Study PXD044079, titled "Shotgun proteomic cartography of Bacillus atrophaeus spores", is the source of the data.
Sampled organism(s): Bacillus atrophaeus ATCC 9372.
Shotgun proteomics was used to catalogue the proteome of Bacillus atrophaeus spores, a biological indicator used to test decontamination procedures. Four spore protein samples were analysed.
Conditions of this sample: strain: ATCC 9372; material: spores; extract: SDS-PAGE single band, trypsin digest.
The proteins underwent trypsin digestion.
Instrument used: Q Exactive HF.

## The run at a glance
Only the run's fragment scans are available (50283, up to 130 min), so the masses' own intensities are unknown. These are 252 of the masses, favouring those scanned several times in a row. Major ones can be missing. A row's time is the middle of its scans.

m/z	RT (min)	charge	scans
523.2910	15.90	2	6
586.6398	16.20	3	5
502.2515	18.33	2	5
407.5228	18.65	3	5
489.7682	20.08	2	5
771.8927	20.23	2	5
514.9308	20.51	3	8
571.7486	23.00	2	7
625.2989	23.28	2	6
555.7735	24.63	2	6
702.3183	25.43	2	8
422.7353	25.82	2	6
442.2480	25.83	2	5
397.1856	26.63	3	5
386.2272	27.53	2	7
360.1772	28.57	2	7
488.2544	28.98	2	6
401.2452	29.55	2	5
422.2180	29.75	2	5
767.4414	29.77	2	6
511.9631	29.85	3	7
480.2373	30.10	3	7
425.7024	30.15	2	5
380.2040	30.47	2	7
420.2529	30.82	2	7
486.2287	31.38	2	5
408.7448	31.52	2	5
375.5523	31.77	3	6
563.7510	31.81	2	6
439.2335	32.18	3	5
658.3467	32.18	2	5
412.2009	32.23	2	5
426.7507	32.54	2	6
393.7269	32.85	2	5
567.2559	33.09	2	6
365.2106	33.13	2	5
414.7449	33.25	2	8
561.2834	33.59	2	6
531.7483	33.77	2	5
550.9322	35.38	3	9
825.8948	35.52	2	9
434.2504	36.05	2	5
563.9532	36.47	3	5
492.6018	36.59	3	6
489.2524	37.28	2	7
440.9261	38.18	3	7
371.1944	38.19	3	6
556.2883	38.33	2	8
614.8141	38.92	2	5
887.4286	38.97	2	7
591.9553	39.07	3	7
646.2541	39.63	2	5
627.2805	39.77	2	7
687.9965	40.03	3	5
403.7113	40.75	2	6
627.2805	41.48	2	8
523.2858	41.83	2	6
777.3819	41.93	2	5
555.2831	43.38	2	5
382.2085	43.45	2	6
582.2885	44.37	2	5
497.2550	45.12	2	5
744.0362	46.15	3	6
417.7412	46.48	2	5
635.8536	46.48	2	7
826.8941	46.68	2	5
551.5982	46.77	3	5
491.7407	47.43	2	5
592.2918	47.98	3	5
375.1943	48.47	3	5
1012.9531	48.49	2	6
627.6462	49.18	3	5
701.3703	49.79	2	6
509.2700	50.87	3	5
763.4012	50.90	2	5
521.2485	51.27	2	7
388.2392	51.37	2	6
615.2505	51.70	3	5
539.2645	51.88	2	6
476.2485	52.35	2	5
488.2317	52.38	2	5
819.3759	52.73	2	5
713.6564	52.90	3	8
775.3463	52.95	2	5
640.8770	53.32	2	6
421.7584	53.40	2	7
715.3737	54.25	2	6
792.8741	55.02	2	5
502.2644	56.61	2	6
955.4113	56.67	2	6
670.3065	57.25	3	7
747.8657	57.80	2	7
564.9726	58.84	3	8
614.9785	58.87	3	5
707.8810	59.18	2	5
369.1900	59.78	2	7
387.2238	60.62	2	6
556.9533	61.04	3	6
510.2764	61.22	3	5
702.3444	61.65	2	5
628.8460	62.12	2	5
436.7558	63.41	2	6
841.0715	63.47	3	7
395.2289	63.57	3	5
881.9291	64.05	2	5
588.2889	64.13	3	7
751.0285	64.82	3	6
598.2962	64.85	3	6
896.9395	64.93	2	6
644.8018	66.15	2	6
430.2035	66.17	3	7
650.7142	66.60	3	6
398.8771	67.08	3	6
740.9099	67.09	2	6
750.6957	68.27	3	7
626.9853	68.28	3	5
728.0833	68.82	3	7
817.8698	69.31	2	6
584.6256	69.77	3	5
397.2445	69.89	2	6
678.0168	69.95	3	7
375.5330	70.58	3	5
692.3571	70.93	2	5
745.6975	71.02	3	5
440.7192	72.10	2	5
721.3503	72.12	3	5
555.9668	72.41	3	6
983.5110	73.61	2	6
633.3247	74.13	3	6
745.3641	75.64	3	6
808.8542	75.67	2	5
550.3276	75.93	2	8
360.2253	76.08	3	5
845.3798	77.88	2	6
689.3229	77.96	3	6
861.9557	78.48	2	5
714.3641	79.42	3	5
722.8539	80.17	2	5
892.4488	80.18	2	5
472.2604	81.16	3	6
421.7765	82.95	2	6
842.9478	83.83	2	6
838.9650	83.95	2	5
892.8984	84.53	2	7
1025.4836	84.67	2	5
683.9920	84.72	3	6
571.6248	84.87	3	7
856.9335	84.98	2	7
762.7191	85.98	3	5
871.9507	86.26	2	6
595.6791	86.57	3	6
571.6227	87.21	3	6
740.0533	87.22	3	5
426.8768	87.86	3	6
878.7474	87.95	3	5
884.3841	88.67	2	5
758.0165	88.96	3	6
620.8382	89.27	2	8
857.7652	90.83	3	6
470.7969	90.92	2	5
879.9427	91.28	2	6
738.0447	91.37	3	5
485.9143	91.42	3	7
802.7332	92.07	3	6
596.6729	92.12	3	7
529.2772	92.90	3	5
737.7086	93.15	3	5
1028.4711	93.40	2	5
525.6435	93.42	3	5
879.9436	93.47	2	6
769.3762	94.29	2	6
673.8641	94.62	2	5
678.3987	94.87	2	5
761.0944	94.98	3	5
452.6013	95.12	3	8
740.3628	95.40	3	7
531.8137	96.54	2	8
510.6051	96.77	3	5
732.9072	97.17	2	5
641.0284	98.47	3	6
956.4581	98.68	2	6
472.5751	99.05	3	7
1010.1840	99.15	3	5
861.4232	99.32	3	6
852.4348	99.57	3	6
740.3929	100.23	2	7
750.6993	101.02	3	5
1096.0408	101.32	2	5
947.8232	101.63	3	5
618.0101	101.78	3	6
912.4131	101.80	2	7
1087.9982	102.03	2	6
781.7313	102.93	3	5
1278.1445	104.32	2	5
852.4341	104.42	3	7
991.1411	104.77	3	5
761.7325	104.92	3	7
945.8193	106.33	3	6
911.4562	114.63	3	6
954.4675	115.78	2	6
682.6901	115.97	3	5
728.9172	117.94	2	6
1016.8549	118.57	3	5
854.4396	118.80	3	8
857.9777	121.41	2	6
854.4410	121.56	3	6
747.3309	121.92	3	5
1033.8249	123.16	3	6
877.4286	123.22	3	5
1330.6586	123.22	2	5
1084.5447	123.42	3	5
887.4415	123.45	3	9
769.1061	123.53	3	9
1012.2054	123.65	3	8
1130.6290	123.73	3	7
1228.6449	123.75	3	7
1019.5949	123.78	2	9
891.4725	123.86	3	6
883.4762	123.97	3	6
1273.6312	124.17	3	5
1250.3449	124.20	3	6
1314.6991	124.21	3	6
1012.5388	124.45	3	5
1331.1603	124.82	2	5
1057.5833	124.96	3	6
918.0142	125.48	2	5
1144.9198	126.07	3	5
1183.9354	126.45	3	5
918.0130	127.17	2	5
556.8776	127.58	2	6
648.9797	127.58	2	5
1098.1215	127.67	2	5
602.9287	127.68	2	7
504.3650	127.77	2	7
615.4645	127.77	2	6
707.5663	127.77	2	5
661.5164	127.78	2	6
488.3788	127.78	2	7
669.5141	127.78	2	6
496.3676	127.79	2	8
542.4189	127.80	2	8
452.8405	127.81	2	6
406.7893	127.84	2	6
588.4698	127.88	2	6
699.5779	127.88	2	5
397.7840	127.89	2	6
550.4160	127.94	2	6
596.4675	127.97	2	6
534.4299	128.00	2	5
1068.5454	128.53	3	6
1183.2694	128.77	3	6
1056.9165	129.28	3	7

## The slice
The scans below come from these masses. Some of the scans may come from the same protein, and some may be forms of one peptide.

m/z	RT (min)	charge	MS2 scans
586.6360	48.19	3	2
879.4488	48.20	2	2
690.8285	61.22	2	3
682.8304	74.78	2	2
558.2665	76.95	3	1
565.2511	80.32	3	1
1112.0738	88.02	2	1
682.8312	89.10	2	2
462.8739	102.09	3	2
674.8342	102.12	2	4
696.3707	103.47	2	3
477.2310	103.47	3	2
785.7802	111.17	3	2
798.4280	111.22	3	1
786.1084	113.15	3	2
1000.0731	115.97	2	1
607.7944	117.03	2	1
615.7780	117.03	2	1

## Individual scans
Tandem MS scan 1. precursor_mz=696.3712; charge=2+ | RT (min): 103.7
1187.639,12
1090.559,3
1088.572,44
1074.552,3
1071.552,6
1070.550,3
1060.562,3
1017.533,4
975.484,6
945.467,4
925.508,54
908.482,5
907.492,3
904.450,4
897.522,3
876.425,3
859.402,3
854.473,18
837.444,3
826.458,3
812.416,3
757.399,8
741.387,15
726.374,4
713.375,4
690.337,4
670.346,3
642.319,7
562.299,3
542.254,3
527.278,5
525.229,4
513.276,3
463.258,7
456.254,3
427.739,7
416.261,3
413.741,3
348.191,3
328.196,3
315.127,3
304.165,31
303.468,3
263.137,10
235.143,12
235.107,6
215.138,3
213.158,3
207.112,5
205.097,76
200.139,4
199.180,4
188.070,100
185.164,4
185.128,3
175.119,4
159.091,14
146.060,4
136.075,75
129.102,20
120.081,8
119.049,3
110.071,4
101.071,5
Assignments:
205.097	y1 +W
304.165	y2 +V
200.139	b2 +AK
328.196	b3 +Q
456.254	b5 +AG
513.276	b6 +G
642.319	b7 +E
741.387	b8 +V
854.473	b9 +L
427.739	b9^2
925.508	b10 +A
463.258	b10^2
1088.572	b11 +Y
1187.639	b12 +V
975.484	y9-H2O
837.444	b9-NH3
907.492	b10-H2O
908.482	b10-NH3
1071.552	b11-NH3
185.128	internal LA
185.164	internal VL-CO
207.112	internal AY-CO
213.158	internal VL
235.107	internal AY
235.143	internal YV-CO
263.137	internal YV
315.127	internal AGGE
348.191	internal LAY
101.071	imm Q
136.075	imm Y
159.091	imm W
Peptide: AKQAGGEVLAYVW
How sure: 99%
Other candidates: nothing close

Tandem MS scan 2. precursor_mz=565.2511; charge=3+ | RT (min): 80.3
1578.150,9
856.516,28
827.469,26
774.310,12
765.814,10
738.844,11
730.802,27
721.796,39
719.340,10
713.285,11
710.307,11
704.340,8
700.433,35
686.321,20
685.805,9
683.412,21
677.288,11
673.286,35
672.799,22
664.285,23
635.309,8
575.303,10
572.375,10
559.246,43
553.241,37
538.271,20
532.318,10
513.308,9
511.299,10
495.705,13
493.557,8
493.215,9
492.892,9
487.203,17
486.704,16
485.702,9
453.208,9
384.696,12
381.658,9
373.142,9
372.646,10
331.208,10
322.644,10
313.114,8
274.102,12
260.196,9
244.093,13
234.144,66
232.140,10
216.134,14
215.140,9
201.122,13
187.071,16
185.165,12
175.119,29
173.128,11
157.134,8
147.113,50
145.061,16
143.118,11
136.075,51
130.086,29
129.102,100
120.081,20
Assignments:
147.113	y1 +K
234.144	y2 +S
495.705	y8^2
187.071	b2 +EG
704.340	b6
485.702	b8^2 +VE[+37.9469]
559.246	b9^2 +F
673.286	b11^2 +VE
730.802	b12^2 +D
774.310	b13^2 +S
129.102	y1-H2O
130.086	y1-NH3
216.134	y2-H2O
486.704	y8-H2O^2
487.203	y8-NH3^2
686.321	b6-H2O
664.285	b11-H2O^2
721.796	b12-H2O^2
765.814	b13-NH3^2
120.081	imm F
Peptide: EGFVRDVEFVEDSK plus a calcium ion in place of two protons (+37.947 Da), site not determined
How sure: 90%
Other candidates: nothing close

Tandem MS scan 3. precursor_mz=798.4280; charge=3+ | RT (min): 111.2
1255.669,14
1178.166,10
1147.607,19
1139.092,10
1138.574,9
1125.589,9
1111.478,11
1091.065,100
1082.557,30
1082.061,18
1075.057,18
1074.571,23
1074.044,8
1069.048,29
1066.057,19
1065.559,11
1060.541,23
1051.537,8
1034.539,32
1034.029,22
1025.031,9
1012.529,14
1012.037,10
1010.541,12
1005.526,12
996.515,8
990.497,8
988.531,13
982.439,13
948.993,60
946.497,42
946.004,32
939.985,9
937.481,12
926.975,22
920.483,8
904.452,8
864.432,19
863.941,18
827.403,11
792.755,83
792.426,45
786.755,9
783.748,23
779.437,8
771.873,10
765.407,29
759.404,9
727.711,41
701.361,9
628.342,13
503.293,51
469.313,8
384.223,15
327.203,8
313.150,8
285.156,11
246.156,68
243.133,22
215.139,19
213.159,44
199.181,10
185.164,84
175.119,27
Assignments:
175.119	y1 +R
246.156	y2 +A
503.293	y4 +KE
771.873	y14^2
863.941	y16^2 +AI
920.483	y17^2 +I
948.993	y18^2 +G
1005.526	y19^2 +L
1034.029	y20^2 +G
1091.065	y21^2 +N
727.711	y21^3
1147.607	y22^2 +L
765.407	y22^3
213.159	b2 +VL
327.203	b3 +N
384.223	b4 +G
1074.571	b21^2
939.985	y18-H2O^2
996.515	y19-H2O^2
1025.031	y20-H2O^2
1082.061	y21-H2O^2
1082.557	y21-NH3^2
1139.092	y22-NH3^2
1065.559	b21-H2O^2
1066.057	b21-NH3^2
185.164	a2
792.426	prec-H2O^3
792.755	prec-NH3^3
215.139	internal LT
285.156	internal LNG
1034.539	y20^2 13C
Peptide: VLNGLGIAILSTSQGVLTDKEAR + a calcium ion in place of two protons (+37.947 Da) (site open)
How sure: 90%
Other candidates: nothing close

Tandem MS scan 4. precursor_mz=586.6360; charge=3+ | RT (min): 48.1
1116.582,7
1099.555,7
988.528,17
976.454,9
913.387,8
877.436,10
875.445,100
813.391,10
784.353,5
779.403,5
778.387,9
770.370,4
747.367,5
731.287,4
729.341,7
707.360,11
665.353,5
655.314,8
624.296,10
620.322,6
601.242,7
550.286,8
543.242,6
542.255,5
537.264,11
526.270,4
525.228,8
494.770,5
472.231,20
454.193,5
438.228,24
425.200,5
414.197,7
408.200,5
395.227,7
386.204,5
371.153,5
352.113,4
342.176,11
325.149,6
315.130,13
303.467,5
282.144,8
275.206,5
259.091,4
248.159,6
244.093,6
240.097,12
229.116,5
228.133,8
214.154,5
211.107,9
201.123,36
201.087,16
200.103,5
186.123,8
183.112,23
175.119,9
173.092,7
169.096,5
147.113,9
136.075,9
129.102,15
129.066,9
Assignments:
147.113	y1 +K
275.206	y2 +K
620.322	y5 +DTE
707.360	y6 +S
778.387	y7 +A
875.445	y8 +P
438.228	y8^2
988.528	y9 +L
494.770	y9^2
1116.582	y10 +Q
665.353	y12^2 +NV
229.116	b2 +EV
543.242	b5 +AEN
770.370	b7 +VQ
129.102	y1-H2O
1099.555	y10-NH3
550.286	y10-NH3^2
211.107	b2-H2O
282.144	b3-H2O
525.228	b5-H2O
624.296	b6-H2O
201.123	a2
169.096	internal PA
173.092	internal AE-CO
201.087	internal AE
228.133	internal VQ
244.093	internal EN
315.130	internal AEN
342.176	internal NVQ
371.153	internal PASD
414.197	internal VAEN
601.242	internal PASDTE
Peptide: EVAENVQLPASDTEKK
How sure: 99%
Other candidates: nothing close

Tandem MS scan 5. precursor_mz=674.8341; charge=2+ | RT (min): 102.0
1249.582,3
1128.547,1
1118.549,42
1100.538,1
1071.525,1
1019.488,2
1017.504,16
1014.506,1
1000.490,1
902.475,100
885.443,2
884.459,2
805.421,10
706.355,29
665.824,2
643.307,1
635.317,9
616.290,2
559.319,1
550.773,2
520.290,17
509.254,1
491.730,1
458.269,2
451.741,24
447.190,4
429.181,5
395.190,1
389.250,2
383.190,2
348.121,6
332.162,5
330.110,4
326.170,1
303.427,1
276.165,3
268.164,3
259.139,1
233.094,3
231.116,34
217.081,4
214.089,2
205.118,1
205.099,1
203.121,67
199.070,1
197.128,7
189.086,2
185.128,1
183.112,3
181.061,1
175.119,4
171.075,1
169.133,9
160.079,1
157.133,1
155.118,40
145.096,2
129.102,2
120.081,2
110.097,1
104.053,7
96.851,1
Assignments:
175.119	y1 +R
276.165	y2 +T
389.250	y3 +L
520.290	y4 +M
635.317	y5 +D
706.355	y6 +A
805.421	y7 +V
902.475	y8 +P
451.741	y8^2
1017.504	y9 +D
509.254	y9^2
1118.549	y10 +T
1249.582	y11 +M
231.116	b2 +VM
332.162	b3 +T
447.190	b4 +D
643.307	b6 +PV
259.139	y2-NH3
884.459	y8-H2O
885.443	y8-NH3
1100.538	y10-H2O
550.773	y10-H2O^2
616.290	y11-H2O^2
429.181	b4-H2O
203.121	a2
665.824	prec-H2O^2
169.133	internal PV-CO
189.086	internal TD-CO
197.128	internal PV
199.070	internal TD-H2O
205.099	internal MT-CO
217.081	internal TD
233.094	internal MT
268.164	internal PVA
330.110	internal MTD-H2O
348.121	internal MTD
383.190	internal DPVA
104.053	imm M
Peptide: VMTDPVADMLTR
How sure: 99%
Other candidates: nothing close

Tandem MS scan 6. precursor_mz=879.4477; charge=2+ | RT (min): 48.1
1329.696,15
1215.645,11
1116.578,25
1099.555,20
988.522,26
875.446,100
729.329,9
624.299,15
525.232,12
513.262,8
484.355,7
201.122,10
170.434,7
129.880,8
The same neutral mass as scan 4, at another charge and at about the same time. Shared peaks include scan 4's y8, y9 and y10.
Assignments:
875.446	y8
988.522	y9 +L
1116.578	y10 +Q
1215.645	y11 +V
1329.696	y12 +N
1099.555	y10-NH3
624.299	b6-H2O
201.122	a2
Peptide: EVAENVQLPASDTEKK
How sure: 90%
Other candidates: nothing close

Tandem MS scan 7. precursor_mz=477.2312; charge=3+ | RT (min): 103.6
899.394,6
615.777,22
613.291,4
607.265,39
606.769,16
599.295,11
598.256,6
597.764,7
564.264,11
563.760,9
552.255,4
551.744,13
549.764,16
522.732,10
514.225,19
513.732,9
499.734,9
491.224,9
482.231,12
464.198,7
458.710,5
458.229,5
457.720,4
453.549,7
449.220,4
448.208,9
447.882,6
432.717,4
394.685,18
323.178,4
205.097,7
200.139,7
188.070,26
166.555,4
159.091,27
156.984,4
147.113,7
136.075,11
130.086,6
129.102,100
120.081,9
Assignments:
205.097	y1 +W
453.549	y12^3
200.139	b2 +AK
482.231	b10^2
563.760	b11^2 +Y
613.291	b12^2 +V
449.220	y3-H2O
899.394	y7-H2O
136.075	imm Y
159.091	imm W
564.264	b11^2 13C
Peptide: AKQAGGEVLAYVW with a calcium ion in place of two protons (+37.947 Da); the site is not settled
How sure: 40%
Other candidates: nothing close

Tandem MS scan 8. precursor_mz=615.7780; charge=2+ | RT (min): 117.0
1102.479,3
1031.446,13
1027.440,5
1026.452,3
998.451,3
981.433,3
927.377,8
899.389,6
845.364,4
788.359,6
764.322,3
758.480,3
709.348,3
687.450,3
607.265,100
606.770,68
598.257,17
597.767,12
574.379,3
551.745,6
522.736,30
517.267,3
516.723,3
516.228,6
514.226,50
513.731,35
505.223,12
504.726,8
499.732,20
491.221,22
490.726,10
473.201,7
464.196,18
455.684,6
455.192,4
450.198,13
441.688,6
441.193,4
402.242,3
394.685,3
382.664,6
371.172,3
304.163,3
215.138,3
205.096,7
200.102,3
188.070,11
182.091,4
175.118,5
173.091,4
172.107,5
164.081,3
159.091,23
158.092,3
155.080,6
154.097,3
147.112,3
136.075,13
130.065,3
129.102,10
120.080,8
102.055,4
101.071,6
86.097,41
Assignments:
205.096	y1 +W
304.163	y2 +V
1031.446	y9
1102.479	y10 +A
200.102	b2 +QA
764.322	b8
927.377	b9 +Y
1026.452	b10 +V
899.389	y7-H2O
182.091	b2-H2O
101.071	a1
172.107	a2
998.451	a10
606.770	prec-H2O^2
607.265	prec-NH3^2
86.097	imm L/I
136.075	imm Y
159.091	imm W
Peptide: QAGGEVLAYVW, carrying a calcium ion in place of two protons (+37.947 Da) at an undetermined site
How sure: 25%
Other candidates: nothing close

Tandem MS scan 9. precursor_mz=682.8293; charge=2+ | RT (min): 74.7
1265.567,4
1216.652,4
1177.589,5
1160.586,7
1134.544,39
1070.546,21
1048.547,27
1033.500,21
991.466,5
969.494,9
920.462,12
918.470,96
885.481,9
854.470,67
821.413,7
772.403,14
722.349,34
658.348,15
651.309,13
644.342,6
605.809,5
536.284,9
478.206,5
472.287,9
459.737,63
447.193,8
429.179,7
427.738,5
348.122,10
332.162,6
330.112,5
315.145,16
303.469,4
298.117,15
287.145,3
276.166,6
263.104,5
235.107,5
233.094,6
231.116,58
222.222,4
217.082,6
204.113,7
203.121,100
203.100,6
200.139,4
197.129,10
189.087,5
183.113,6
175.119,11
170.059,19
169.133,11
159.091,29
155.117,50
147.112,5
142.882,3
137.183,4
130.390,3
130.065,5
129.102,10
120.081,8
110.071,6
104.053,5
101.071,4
Relative to scan 5, the neutral mass is about 15.99 Da heavier. Recurring here: that scan's b2, b3, b4, y1 and y2. Moved by the same mass: scan 5's y4 to 536.284, y5 to 651.309, y6 to 722.349, y7 to 821.413, y8 to 918.470.
Assignments:
175.119	y1 +R
276.166	y2 +T
536.284	y4 +M[+15.9949]L
651.309	y5 +D
722.349	y6 +A
821.413	y7 +V
918.470	y8 +P
459.737	y8^2
1033.500	y9 +D
1134.544	y10 +T
231.116	b2 +VM
332.162	b3 +T
447.193	b4 +D
472.287	y4-CH4SO
658.348	y6-CH4SO
854.470	y8-CH4SO
427.738	y8-CH4SO^2
969.494	y9-CH4SO
1070.546	y10-CH4SO
429.179	b4-H2O
203.121	a2
169.133	internal PV-CO
189.087	internal TD-CO
197.129	internal PV
217.082	internal TD
233.094	internal MT
330.112	internal MTD-H2O
348.122	internal MTD
104.053	imm M
Peptide: VMTDPVADM[+15.9949]LTR
How sure: 99%
Other candidates: nothing close
Another precursor seems to contribute: WQYIQNLNQR, 2+, precursor 681.85. Ions: b2 315.145, b3 478.206, y5 644.342, y6 772.403, y8 1048.547

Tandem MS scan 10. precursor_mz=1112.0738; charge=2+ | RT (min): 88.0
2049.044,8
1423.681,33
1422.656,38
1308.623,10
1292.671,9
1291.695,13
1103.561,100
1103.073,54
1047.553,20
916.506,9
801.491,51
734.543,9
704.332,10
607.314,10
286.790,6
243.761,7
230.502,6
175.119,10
Assignments:
175.119	y1 +R
801.491	y7
916.506	y8 +D
1291.695	y11 +FVE
1047.553	y18^2
704.332	b6
1422.656	b12
2049.044	b18
1103.073	prec-H2O^2
1103.561	prec-NH3^2
Peptide: EGFVRDVEFVEDSKQGIIR
How sure: 90%
Other candidates: nothing close

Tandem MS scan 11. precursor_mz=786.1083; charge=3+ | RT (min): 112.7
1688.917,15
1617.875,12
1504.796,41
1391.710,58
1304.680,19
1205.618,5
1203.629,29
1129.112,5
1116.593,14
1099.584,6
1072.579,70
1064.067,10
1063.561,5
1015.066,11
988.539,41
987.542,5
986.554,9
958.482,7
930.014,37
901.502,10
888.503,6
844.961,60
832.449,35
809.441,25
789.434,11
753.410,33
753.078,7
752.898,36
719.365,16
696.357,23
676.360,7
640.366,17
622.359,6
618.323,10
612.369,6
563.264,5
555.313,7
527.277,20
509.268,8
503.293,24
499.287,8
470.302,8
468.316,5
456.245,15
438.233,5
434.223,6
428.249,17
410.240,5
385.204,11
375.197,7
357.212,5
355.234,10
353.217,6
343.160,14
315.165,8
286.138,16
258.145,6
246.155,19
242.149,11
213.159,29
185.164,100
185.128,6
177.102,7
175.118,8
Relative to scan 3, the neutral mass is about 36.96 Da lighter. Recurring here: scan 3's b2, y1, y2 and y4. Moved by the same mass, divided by the ion's charge: that scan's y21^2 to 1072.579, y22^2 to 1129.112, y22^3 to 753.078.
Assignments:
175.118	y1 +R
246.155	y2 +A
375.197	y3 +E
503.293	y4 +K
618.323	y5 +D
719.365	y6 +T
832.449	y7 +L
988.539	y9 +GV
1116.593	y10 +Q
1203.629	y11 +S
1304.680	y12 +T
1391.710	y13 +S
696.357	y13^2
1504.796	y14 +L
752.898	y14^2
1617.875	y15 +I
809.441	y15^2
1688.917	y16 +A
844.961	y16^2
901.502	y17^2 +I
930.014	y18^2 +G
986.554	y19^2 +L
1015.066	y20^2 +G
1072.579	y21^2 +N[+0.9840]
1129.112	y22^2 +L
753.078	y22^3
213.159	b2 +VL
385.204	b4 +N[+0.9840]G
555.313	b6 +LG
1064.067	y21-NH3^2
185.164	a2
357.212	a4
185.128	internal IA
242.149	internal GIA
258.145	internal KE
286.138	internal LN[+0.9840]G
343.160	internal N[+0.9840]GLG
355.234	internal LGIA
Peptide: VLN[+0.9840]GLGIAILSTSQGVLTDKEAR
How sure: 99%
Other candidates: nothing close

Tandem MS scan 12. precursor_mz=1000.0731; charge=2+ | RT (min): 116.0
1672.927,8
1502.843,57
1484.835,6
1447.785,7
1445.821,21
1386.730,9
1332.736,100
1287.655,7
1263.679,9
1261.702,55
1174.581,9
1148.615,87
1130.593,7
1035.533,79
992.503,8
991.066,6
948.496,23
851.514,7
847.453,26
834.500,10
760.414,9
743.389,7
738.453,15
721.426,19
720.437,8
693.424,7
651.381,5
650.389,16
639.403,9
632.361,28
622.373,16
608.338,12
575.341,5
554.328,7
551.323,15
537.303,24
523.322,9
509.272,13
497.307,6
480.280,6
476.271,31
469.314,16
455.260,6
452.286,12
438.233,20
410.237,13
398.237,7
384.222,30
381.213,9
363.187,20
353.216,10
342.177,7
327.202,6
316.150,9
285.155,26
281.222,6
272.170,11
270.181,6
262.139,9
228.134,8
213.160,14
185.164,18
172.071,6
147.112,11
Compared with scan 3, this peptide measures about 394.13 Da lighter. The peaks in common include scan 3's b2, b3 and b4.
Assignments:
147.112	y1 +K
262.139	y2 +D
363.187	y3 +T
476.271	y4 +L
575.341	y5 +V
632.361	y6 +G
760.414	y7 +Q
847.453	y8 +S
948.496	y9 +T
1035.533	y10 +S
1148.615	y11 +L
1261.702	y12 +I
1332.736	y13 +A
1445.821	y14 +I
1502.843	y15 +G
1672.927	y17 +GL
213.160	b2 +VL
327.202	b3 +N
384.222	b4 +G
497.307	b5 +L
554.328	b6 +G
738.453	b8 +IA
743.389	y7-NH3
1130.593	y11-H2O
1484.835	y15-H2O
480.280	b5-NH3
537.303	b6-NH3
650.389	b7-NH3
720.437	b8-H2O
721.426	b8-NH3
834.500	b9-NH3
185.164	a2
469.314	a5
991.066	prec-H2O^2
172.071	internal NG
228.134	internal LN
270.181	internal GVL
285.155	internal LNG
342.177	internal NGLG
398.237	internal LNGL
Peptide: VLNGLGIAILSTSQGVLTDK
How sure: 99%
Other candidates: nothing close

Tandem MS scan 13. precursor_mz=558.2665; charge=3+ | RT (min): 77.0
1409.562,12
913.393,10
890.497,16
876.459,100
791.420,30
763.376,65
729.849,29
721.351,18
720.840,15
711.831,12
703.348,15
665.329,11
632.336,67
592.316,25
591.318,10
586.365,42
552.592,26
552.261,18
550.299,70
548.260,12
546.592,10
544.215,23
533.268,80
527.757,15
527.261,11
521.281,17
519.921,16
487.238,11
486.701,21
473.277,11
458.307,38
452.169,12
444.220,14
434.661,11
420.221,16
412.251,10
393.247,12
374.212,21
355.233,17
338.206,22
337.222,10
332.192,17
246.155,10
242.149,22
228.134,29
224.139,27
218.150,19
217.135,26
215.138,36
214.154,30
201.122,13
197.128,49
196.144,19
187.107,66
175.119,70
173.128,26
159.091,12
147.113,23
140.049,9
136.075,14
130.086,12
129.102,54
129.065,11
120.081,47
Assignments:
175.119	y1 +R
458.307	y4 +GII
586.365	y5 +Q
665.329	y11^2
729.849	y12^2 +E
519.921	y13^3 +V
544.215	b9^2
720.840	y12-H2O^2
187.107	a2
552.261	prec-H2O^3
552.592	prec-NH3^3
120.081	imm F
Peptide: DVEFVEDSKQGIIR and a calcium ion in place of two protons (+37.947 Da), position not fixed by the fragments
How sure: 40%
Other candidates: nothing close

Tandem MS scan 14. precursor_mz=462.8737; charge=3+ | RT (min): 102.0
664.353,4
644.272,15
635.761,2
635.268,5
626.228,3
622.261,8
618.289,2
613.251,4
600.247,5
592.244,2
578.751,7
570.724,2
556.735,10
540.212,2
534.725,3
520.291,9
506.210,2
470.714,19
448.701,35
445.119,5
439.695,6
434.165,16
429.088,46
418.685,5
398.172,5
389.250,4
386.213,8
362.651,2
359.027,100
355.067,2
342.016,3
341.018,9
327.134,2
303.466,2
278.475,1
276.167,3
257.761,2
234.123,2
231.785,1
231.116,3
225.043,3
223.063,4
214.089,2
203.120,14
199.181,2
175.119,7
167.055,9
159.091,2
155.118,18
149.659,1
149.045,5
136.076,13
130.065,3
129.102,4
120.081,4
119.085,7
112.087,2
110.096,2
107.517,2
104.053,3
Relative to scan 5, this peptide measures about 37.95 Da heavier. Recurring here: scan 5's b2, y1, y2, y3 and y4. Shifted by that mass, divided by the ion's charge: scan 5's y8^2 to 470.714.
Assignments:
175.119	y1 +R
276.167	y2 +T
389.250	y3 +L
520.291	y4 +M
470.714	y8^2
578.751	y10^2 +TD
644.272	y11^2 +M
231.116	b2 +VM
635.268	y11-H2O^2
635.761	y11-NH3^2
203.120	a2
104.053	imm M
112.087	imm R-NH3
Peptide: VMTDPVADMLTR plus a calcium ion in place of two protons (+37.947 Da), site not determined
How sure: 90%
Other candidates: nothing close

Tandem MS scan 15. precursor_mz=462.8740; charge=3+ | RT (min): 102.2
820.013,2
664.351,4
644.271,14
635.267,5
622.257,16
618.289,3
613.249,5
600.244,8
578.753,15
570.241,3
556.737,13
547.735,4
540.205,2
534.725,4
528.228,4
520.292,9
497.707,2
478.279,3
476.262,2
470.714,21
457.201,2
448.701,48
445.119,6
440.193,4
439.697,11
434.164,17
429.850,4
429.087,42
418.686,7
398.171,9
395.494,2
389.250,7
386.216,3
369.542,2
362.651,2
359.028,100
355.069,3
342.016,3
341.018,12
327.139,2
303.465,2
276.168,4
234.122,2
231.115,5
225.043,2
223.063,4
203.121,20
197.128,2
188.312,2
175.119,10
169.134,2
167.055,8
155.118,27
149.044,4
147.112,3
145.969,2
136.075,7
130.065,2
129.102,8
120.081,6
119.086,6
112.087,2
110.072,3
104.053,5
Same precursor as scan 14 and at about the same time. The peaks in common include that scan's b2, y1, y2, y3, y4, y8^2, y10^2 and y11^2.
Assignments:
175.119	y1 +R
276.168	y2 +T
389.250	y3 +L
520.292	y4 +M
470.714	y8^2
528.228	y9^2 +D
578.753	y10^2 +T
644.271	y11^2 +M
429.850	y11^3
231.115	b2 +VM
570.241	y10-NH3^2
635.267	y11-H2O^2
203.121	a2
457.201	prec-NH3^3
104.053	imm M
112.087	imm R-NH3
Peptide: VMTDPVADMLTR, carrying a calcium ion in place of two protons (+37.947 Da) at an undetermined site
How sure: 90%
Other candidates: nothing close

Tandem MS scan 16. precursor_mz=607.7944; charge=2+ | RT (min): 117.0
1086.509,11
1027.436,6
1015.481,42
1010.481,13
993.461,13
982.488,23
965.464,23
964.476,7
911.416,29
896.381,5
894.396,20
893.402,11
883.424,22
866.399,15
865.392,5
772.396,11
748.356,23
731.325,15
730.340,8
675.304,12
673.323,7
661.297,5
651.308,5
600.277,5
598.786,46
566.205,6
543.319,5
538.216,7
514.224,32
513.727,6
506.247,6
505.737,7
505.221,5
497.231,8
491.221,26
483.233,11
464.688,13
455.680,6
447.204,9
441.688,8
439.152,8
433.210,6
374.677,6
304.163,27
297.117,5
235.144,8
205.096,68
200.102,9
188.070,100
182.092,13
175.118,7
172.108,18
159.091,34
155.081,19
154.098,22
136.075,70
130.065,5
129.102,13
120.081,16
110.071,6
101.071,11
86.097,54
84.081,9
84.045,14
Assignments: -
Peptide: no peptide assigned

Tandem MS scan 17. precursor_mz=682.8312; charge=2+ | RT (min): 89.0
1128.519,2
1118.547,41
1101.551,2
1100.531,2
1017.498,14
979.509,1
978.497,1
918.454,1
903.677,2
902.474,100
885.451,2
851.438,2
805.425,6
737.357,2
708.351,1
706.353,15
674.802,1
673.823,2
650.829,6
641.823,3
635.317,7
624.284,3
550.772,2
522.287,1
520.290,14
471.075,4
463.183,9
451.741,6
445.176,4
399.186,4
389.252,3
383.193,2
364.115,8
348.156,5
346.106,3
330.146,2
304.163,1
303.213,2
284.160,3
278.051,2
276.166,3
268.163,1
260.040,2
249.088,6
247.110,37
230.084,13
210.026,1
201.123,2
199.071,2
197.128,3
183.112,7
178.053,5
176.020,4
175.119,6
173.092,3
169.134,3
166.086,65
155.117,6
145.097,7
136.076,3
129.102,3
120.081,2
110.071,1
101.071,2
Relative to scan 5, this peptide measures about 15.99 Da heavier. The peaks in common include scan 5's y4, y5, y6, y7, y8, y8^2, y9 and y10. Shifted by that mass: scan 5's b2 to 247.110, b3 to 348.156, b4 to 463.183.
Assignments:
175.119	y1 +R
276.166	y2 +T
389.252	y3 +L
520.290	y4 +M
635.317	y5 +D
706.353	y6 +A
805.425	y7 +V
902.474	y8 +P
451.741	y8^2
1017.498	y9 +D
1118.547	y10 +T
247.110	b2 +VM[+15.9949]
348.156	b3 +T
463.183	b4 +D
885.451	y8-NH3
1100.531	y10-H2O
550.772	y10-H2O^2
624.284	y11-H2O^2
183.112	b2-CH4SO
284.160	b3-CH4SO
330.146	b3-H2O
399.186	b4-CH4SO
445.176	b4-H2O
650.829	prec-CH4SO^2
673.823	prec-H2O^2
169.134	internal PV-CO
197.128	internal PV
249.088	internal M[+15.9949]T
268.163	internal PVA
346.106	internal M[+15.9949]TD-H2O
364.115	internal M[+15.9949]TD
383.193	internal DPVA
Peptide: VM[+15.9949]TDPVADMLTR
How sure: 99%
Other candidates: nothing close

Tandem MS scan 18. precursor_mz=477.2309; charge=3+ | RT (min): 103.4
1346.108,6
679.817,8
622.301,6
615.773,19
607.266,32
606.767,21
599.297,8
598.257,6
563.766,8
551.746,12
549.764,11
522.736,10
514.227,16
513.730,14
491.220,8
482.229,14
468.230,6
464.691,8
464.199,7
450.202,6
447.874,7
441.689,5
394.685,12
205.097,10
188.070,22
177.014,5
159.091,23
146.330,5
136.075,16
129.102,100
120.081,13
Assignments:
205.097	y1 +W
679.817	y12^2
482.229	b10^2
563.766	b11^2 +Y
136.075	imm Y
159.091	imm W
Peptide: AKQAGGEVLAYVW and a calcium ion in place of two protons (+37.947 Da), position not fixed by the fragments
How sure: 40%
Other candidates: nothing close

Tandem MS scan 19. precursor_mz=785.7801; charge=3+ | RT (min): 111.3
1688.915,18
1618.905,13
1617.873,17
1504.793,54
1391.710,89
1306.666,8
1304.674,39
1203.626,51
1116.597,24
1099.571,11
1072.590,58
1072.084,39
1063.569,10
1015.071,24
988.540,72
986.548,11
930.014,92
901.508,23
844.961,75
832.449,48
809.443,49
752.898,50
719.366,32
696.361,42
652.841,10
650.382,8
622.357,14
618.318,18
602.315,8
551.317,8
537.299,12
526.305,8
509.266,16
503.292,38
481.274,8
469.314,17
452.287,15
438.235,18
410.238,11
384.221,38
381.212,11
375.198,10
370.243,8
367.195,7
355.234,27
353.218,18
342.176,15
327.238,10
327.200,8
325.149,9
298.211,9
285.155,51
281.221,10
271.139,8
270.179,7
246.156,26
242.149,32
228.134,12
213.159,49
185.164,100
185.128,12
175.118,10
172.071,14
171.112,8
Relative to scan 11, this peptide measures about 0.98 Da lighter. Recurring here: scan 11's y15, y15^2, y16, y16^2, y17^2, y18^2, y19^2 and y20^2. Moved by the same mass, divided by the ion's charge: that scan's b4 to 384.221, y21^2 to 1072.084.
Assignments:
175.118	y1 +R
246.156	y2 +A
375.198	y3 +E
503.292	y4 +K
618.318	y5 +D
719.366	y6 +T
832.449	y7 +L
988.540	y9 +GV
1116.597	y10 +Q
1203.626	y11 +S
602.315	y11^2
1304.674	y12 +T
652.841	y12^2
1391.710	y13 +S
696.361	y13^2
1504.793	y14 +L
752.898	y14^2
1617.873	y15 +I
809.443	y15^2
1688.915	y16 +A
844.961	y16^2
901.508	y17^2 +I
930.014	y18^2 +G
986.548	y19^2 +L
1015.071	y20^2 +G
1072.084	y21^2 +N
213.159	b2 +VL
327.200	b3 +N
384.221	b4 +G
1099.571	y10-NH3
1063.569	y21-NH3^2
367.195	b4-NH3
537.299	b6-NH3
650.382	b7-NH3
185.164	a2
171.112	internal GL
172.071	internal NG
185.128	internal IA
228.134	internal LN
242.149	internal GIA
270.179	internal GVL
285.155	internal LNG
298.211	internal IAI
342.176	internal NGLG
355.234	internal LGIA
1072.590	y21^2 13C
Peptide: VLNGLGIAILSTSQGVLTDKEAR
How sure: 99%
Other candidates: nothing close

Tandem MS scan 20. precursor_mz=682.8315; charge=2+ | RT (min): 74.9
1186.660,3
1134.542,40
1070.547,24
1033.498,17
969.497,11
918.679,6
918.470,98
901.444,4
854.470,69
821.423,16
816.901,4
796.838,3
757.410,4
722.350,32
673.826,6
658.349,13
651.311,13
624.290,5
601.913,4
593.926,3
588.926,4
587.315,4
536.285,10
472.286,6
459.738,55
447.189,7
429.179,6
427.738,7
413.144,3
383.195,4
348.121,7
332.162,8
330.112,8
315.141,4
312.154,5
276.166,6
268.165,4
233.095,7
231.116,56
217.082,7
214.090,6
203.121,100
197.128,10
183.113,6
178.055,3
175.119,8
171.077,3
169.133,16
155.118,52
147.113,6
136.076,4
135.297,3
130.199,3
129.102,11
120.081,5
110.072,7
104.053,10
Same precursor as scan 9 and at about the same time. Recurring here: that scan's y4, y5, y6, y7, y8, y8^2, y9 and y10.
Assignments:
175.119	y1 +R
276.166	y2 +T
536.285	y4 +M[+15.9949]L
651.311	y5 +D
722.350	y6 +A
821.423	y7 +V
918.470	y8 +P
459.738	y8^2
1033.498	y9 +D
1134.542	y10 +T
231.116	b2 +VM
332.162	b3 +T
447.189	b4 +D
472.286	y4-CH4SO
587.315	y5-CH4SO
658.349	y6-CH4SO
854.470	y8-CH4SO
901.444	y8-NH3
427.738	y8-CH4SO^2
969.497	y9-CH4SO
1070.547	y10-CH4SO
624.290	y11-H2O^2
429.179	b4-H2O
203.121	a2
673.826	prec-H2O^2
169.133	internal PV-CO
197.128	internal PV
217.082	internal TD
233.095	internal MT
268.165	internal PVA
312.154	internal DPV
330.112	internal MTD-H2O
348.121	internal MTD
104.053	imm M
Peptide: VMTDPVADM[+15.9949]LTR
How sure: 99%
Other candidates: nothing close

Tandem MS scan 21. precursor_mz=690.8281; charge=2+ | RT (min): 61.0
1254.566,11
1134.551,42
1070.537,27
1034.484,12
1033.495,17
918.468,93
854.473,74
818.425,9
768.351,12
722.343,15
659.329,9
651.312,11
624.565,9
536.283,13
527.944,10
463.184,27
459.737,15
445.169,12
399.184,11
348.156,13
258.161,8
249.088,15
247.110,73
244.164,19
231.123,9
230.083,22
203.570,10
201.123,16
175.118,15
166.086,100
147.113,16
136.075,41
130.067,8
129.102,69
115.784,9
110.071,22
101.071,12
Against scan 20, this peptide measures about 15.99 Da heavier. Recurring here: that scan's y1, y4, y5, y6, y8, y8^2, y9 and y10. Shifted by that mass: that scan's b2 to 247.110, b3 to 348.156, b4 to 463.184.
Assignments:
175.118	y1 +R
536.283	y4 +M[+15.9949]LT
651.312	y5 +D
722.343	y6 +A
918.468	y8 +PV
459.737	y8^2
1033.495	y9 +D
1134.551	y10 +T
247.110	b2 +VM[+15.9949]
348.156	b3 +T
463.184	b4 +D
854.473	y8-CH4SO
1070.537	y10-CH4SO
399.184	b4-CH4SO
445.169	b4-H2O
Peptide: VM[+15.9949]TDPVADM[+15.9949]LTR
How sure: 99%
Other candidates: nothing close

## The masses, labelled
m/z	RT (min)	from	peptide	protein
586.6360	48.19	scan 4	EVAENVQLPASDTEKK	def
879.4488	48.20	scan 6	EVAENVQLPASDTEKK	def
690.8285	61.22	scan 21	VM[+15.9949]TDPVADM[+15.9949]LTR	rpsH
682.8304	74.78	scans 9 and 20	VMTDPVADM[+15.9949]LTR	rpsH
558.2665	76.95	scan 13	DVEFVEDSKQGIIR with a calcium ion in place of two protons (+37.947 Da) (unlocalised) (only a guess)	rpsH, if the peptide is right
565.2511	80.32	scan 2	EGFVRDVEFVEDSK and a calcium ion in place of two protons (+37.947 Da), position not fixed by the fragments	rpsH
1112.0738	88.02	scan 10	EGFVRDVEFVEDSKQGIIR	rpsH
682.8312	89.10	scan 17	VM[+15.9949]TDPVADMLTR	rpsH
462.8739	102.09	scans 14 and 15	VMTDPVADMLTR plus a calcium ion in place of two protons (+37.947 Da), site not determined	rpsH
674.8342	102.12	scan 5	VMTDPVADMLTR	rpsH
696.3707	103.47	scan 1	AKQAGGEVLAYVW	rpsH
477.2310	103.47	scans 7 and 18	AKQAGGEVLAYVW with a calcium ion in place of two protons (+37.947 Da); the site is not settled (only a guess)	rpsH, if the peptide is right
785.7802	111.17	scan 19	VLNGLGIAILSTSQGVLTDKEAR	rpsH
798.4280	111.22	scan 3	VLNGLGIAILSTSQGVLTDKEAR with a calcium ion in place of two protons (+37.947 Da); the site is not settled	rpsH
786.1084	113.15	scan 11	VLN[+0.9840]GLGIAILSTSQGVLTDKEAR	rpsH
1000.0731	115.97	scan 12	VLNGLGIAILSTSQGVLTDK	rpsH
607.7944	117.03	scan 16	no label	-
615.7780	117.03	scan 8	QAGGEVLAYVW with a calcium ion in place of two protons (+37.947 Da); the site is not settled (only a guess)	rpsH, if the peptide is right

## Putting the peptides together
- Scans 1, 2, 3, 5, 9, 10, 11, 12, 14, 15, 17, 19, 20 and 21: 6 peptides of Small ribosomal subunit protein uS8 (rpsH, A0ABM5M3R0). These scans cover residues 2-13, 43-61 and 97-132 of its 132 residues. Scans 7, 8, 13 and 18 may belong here too.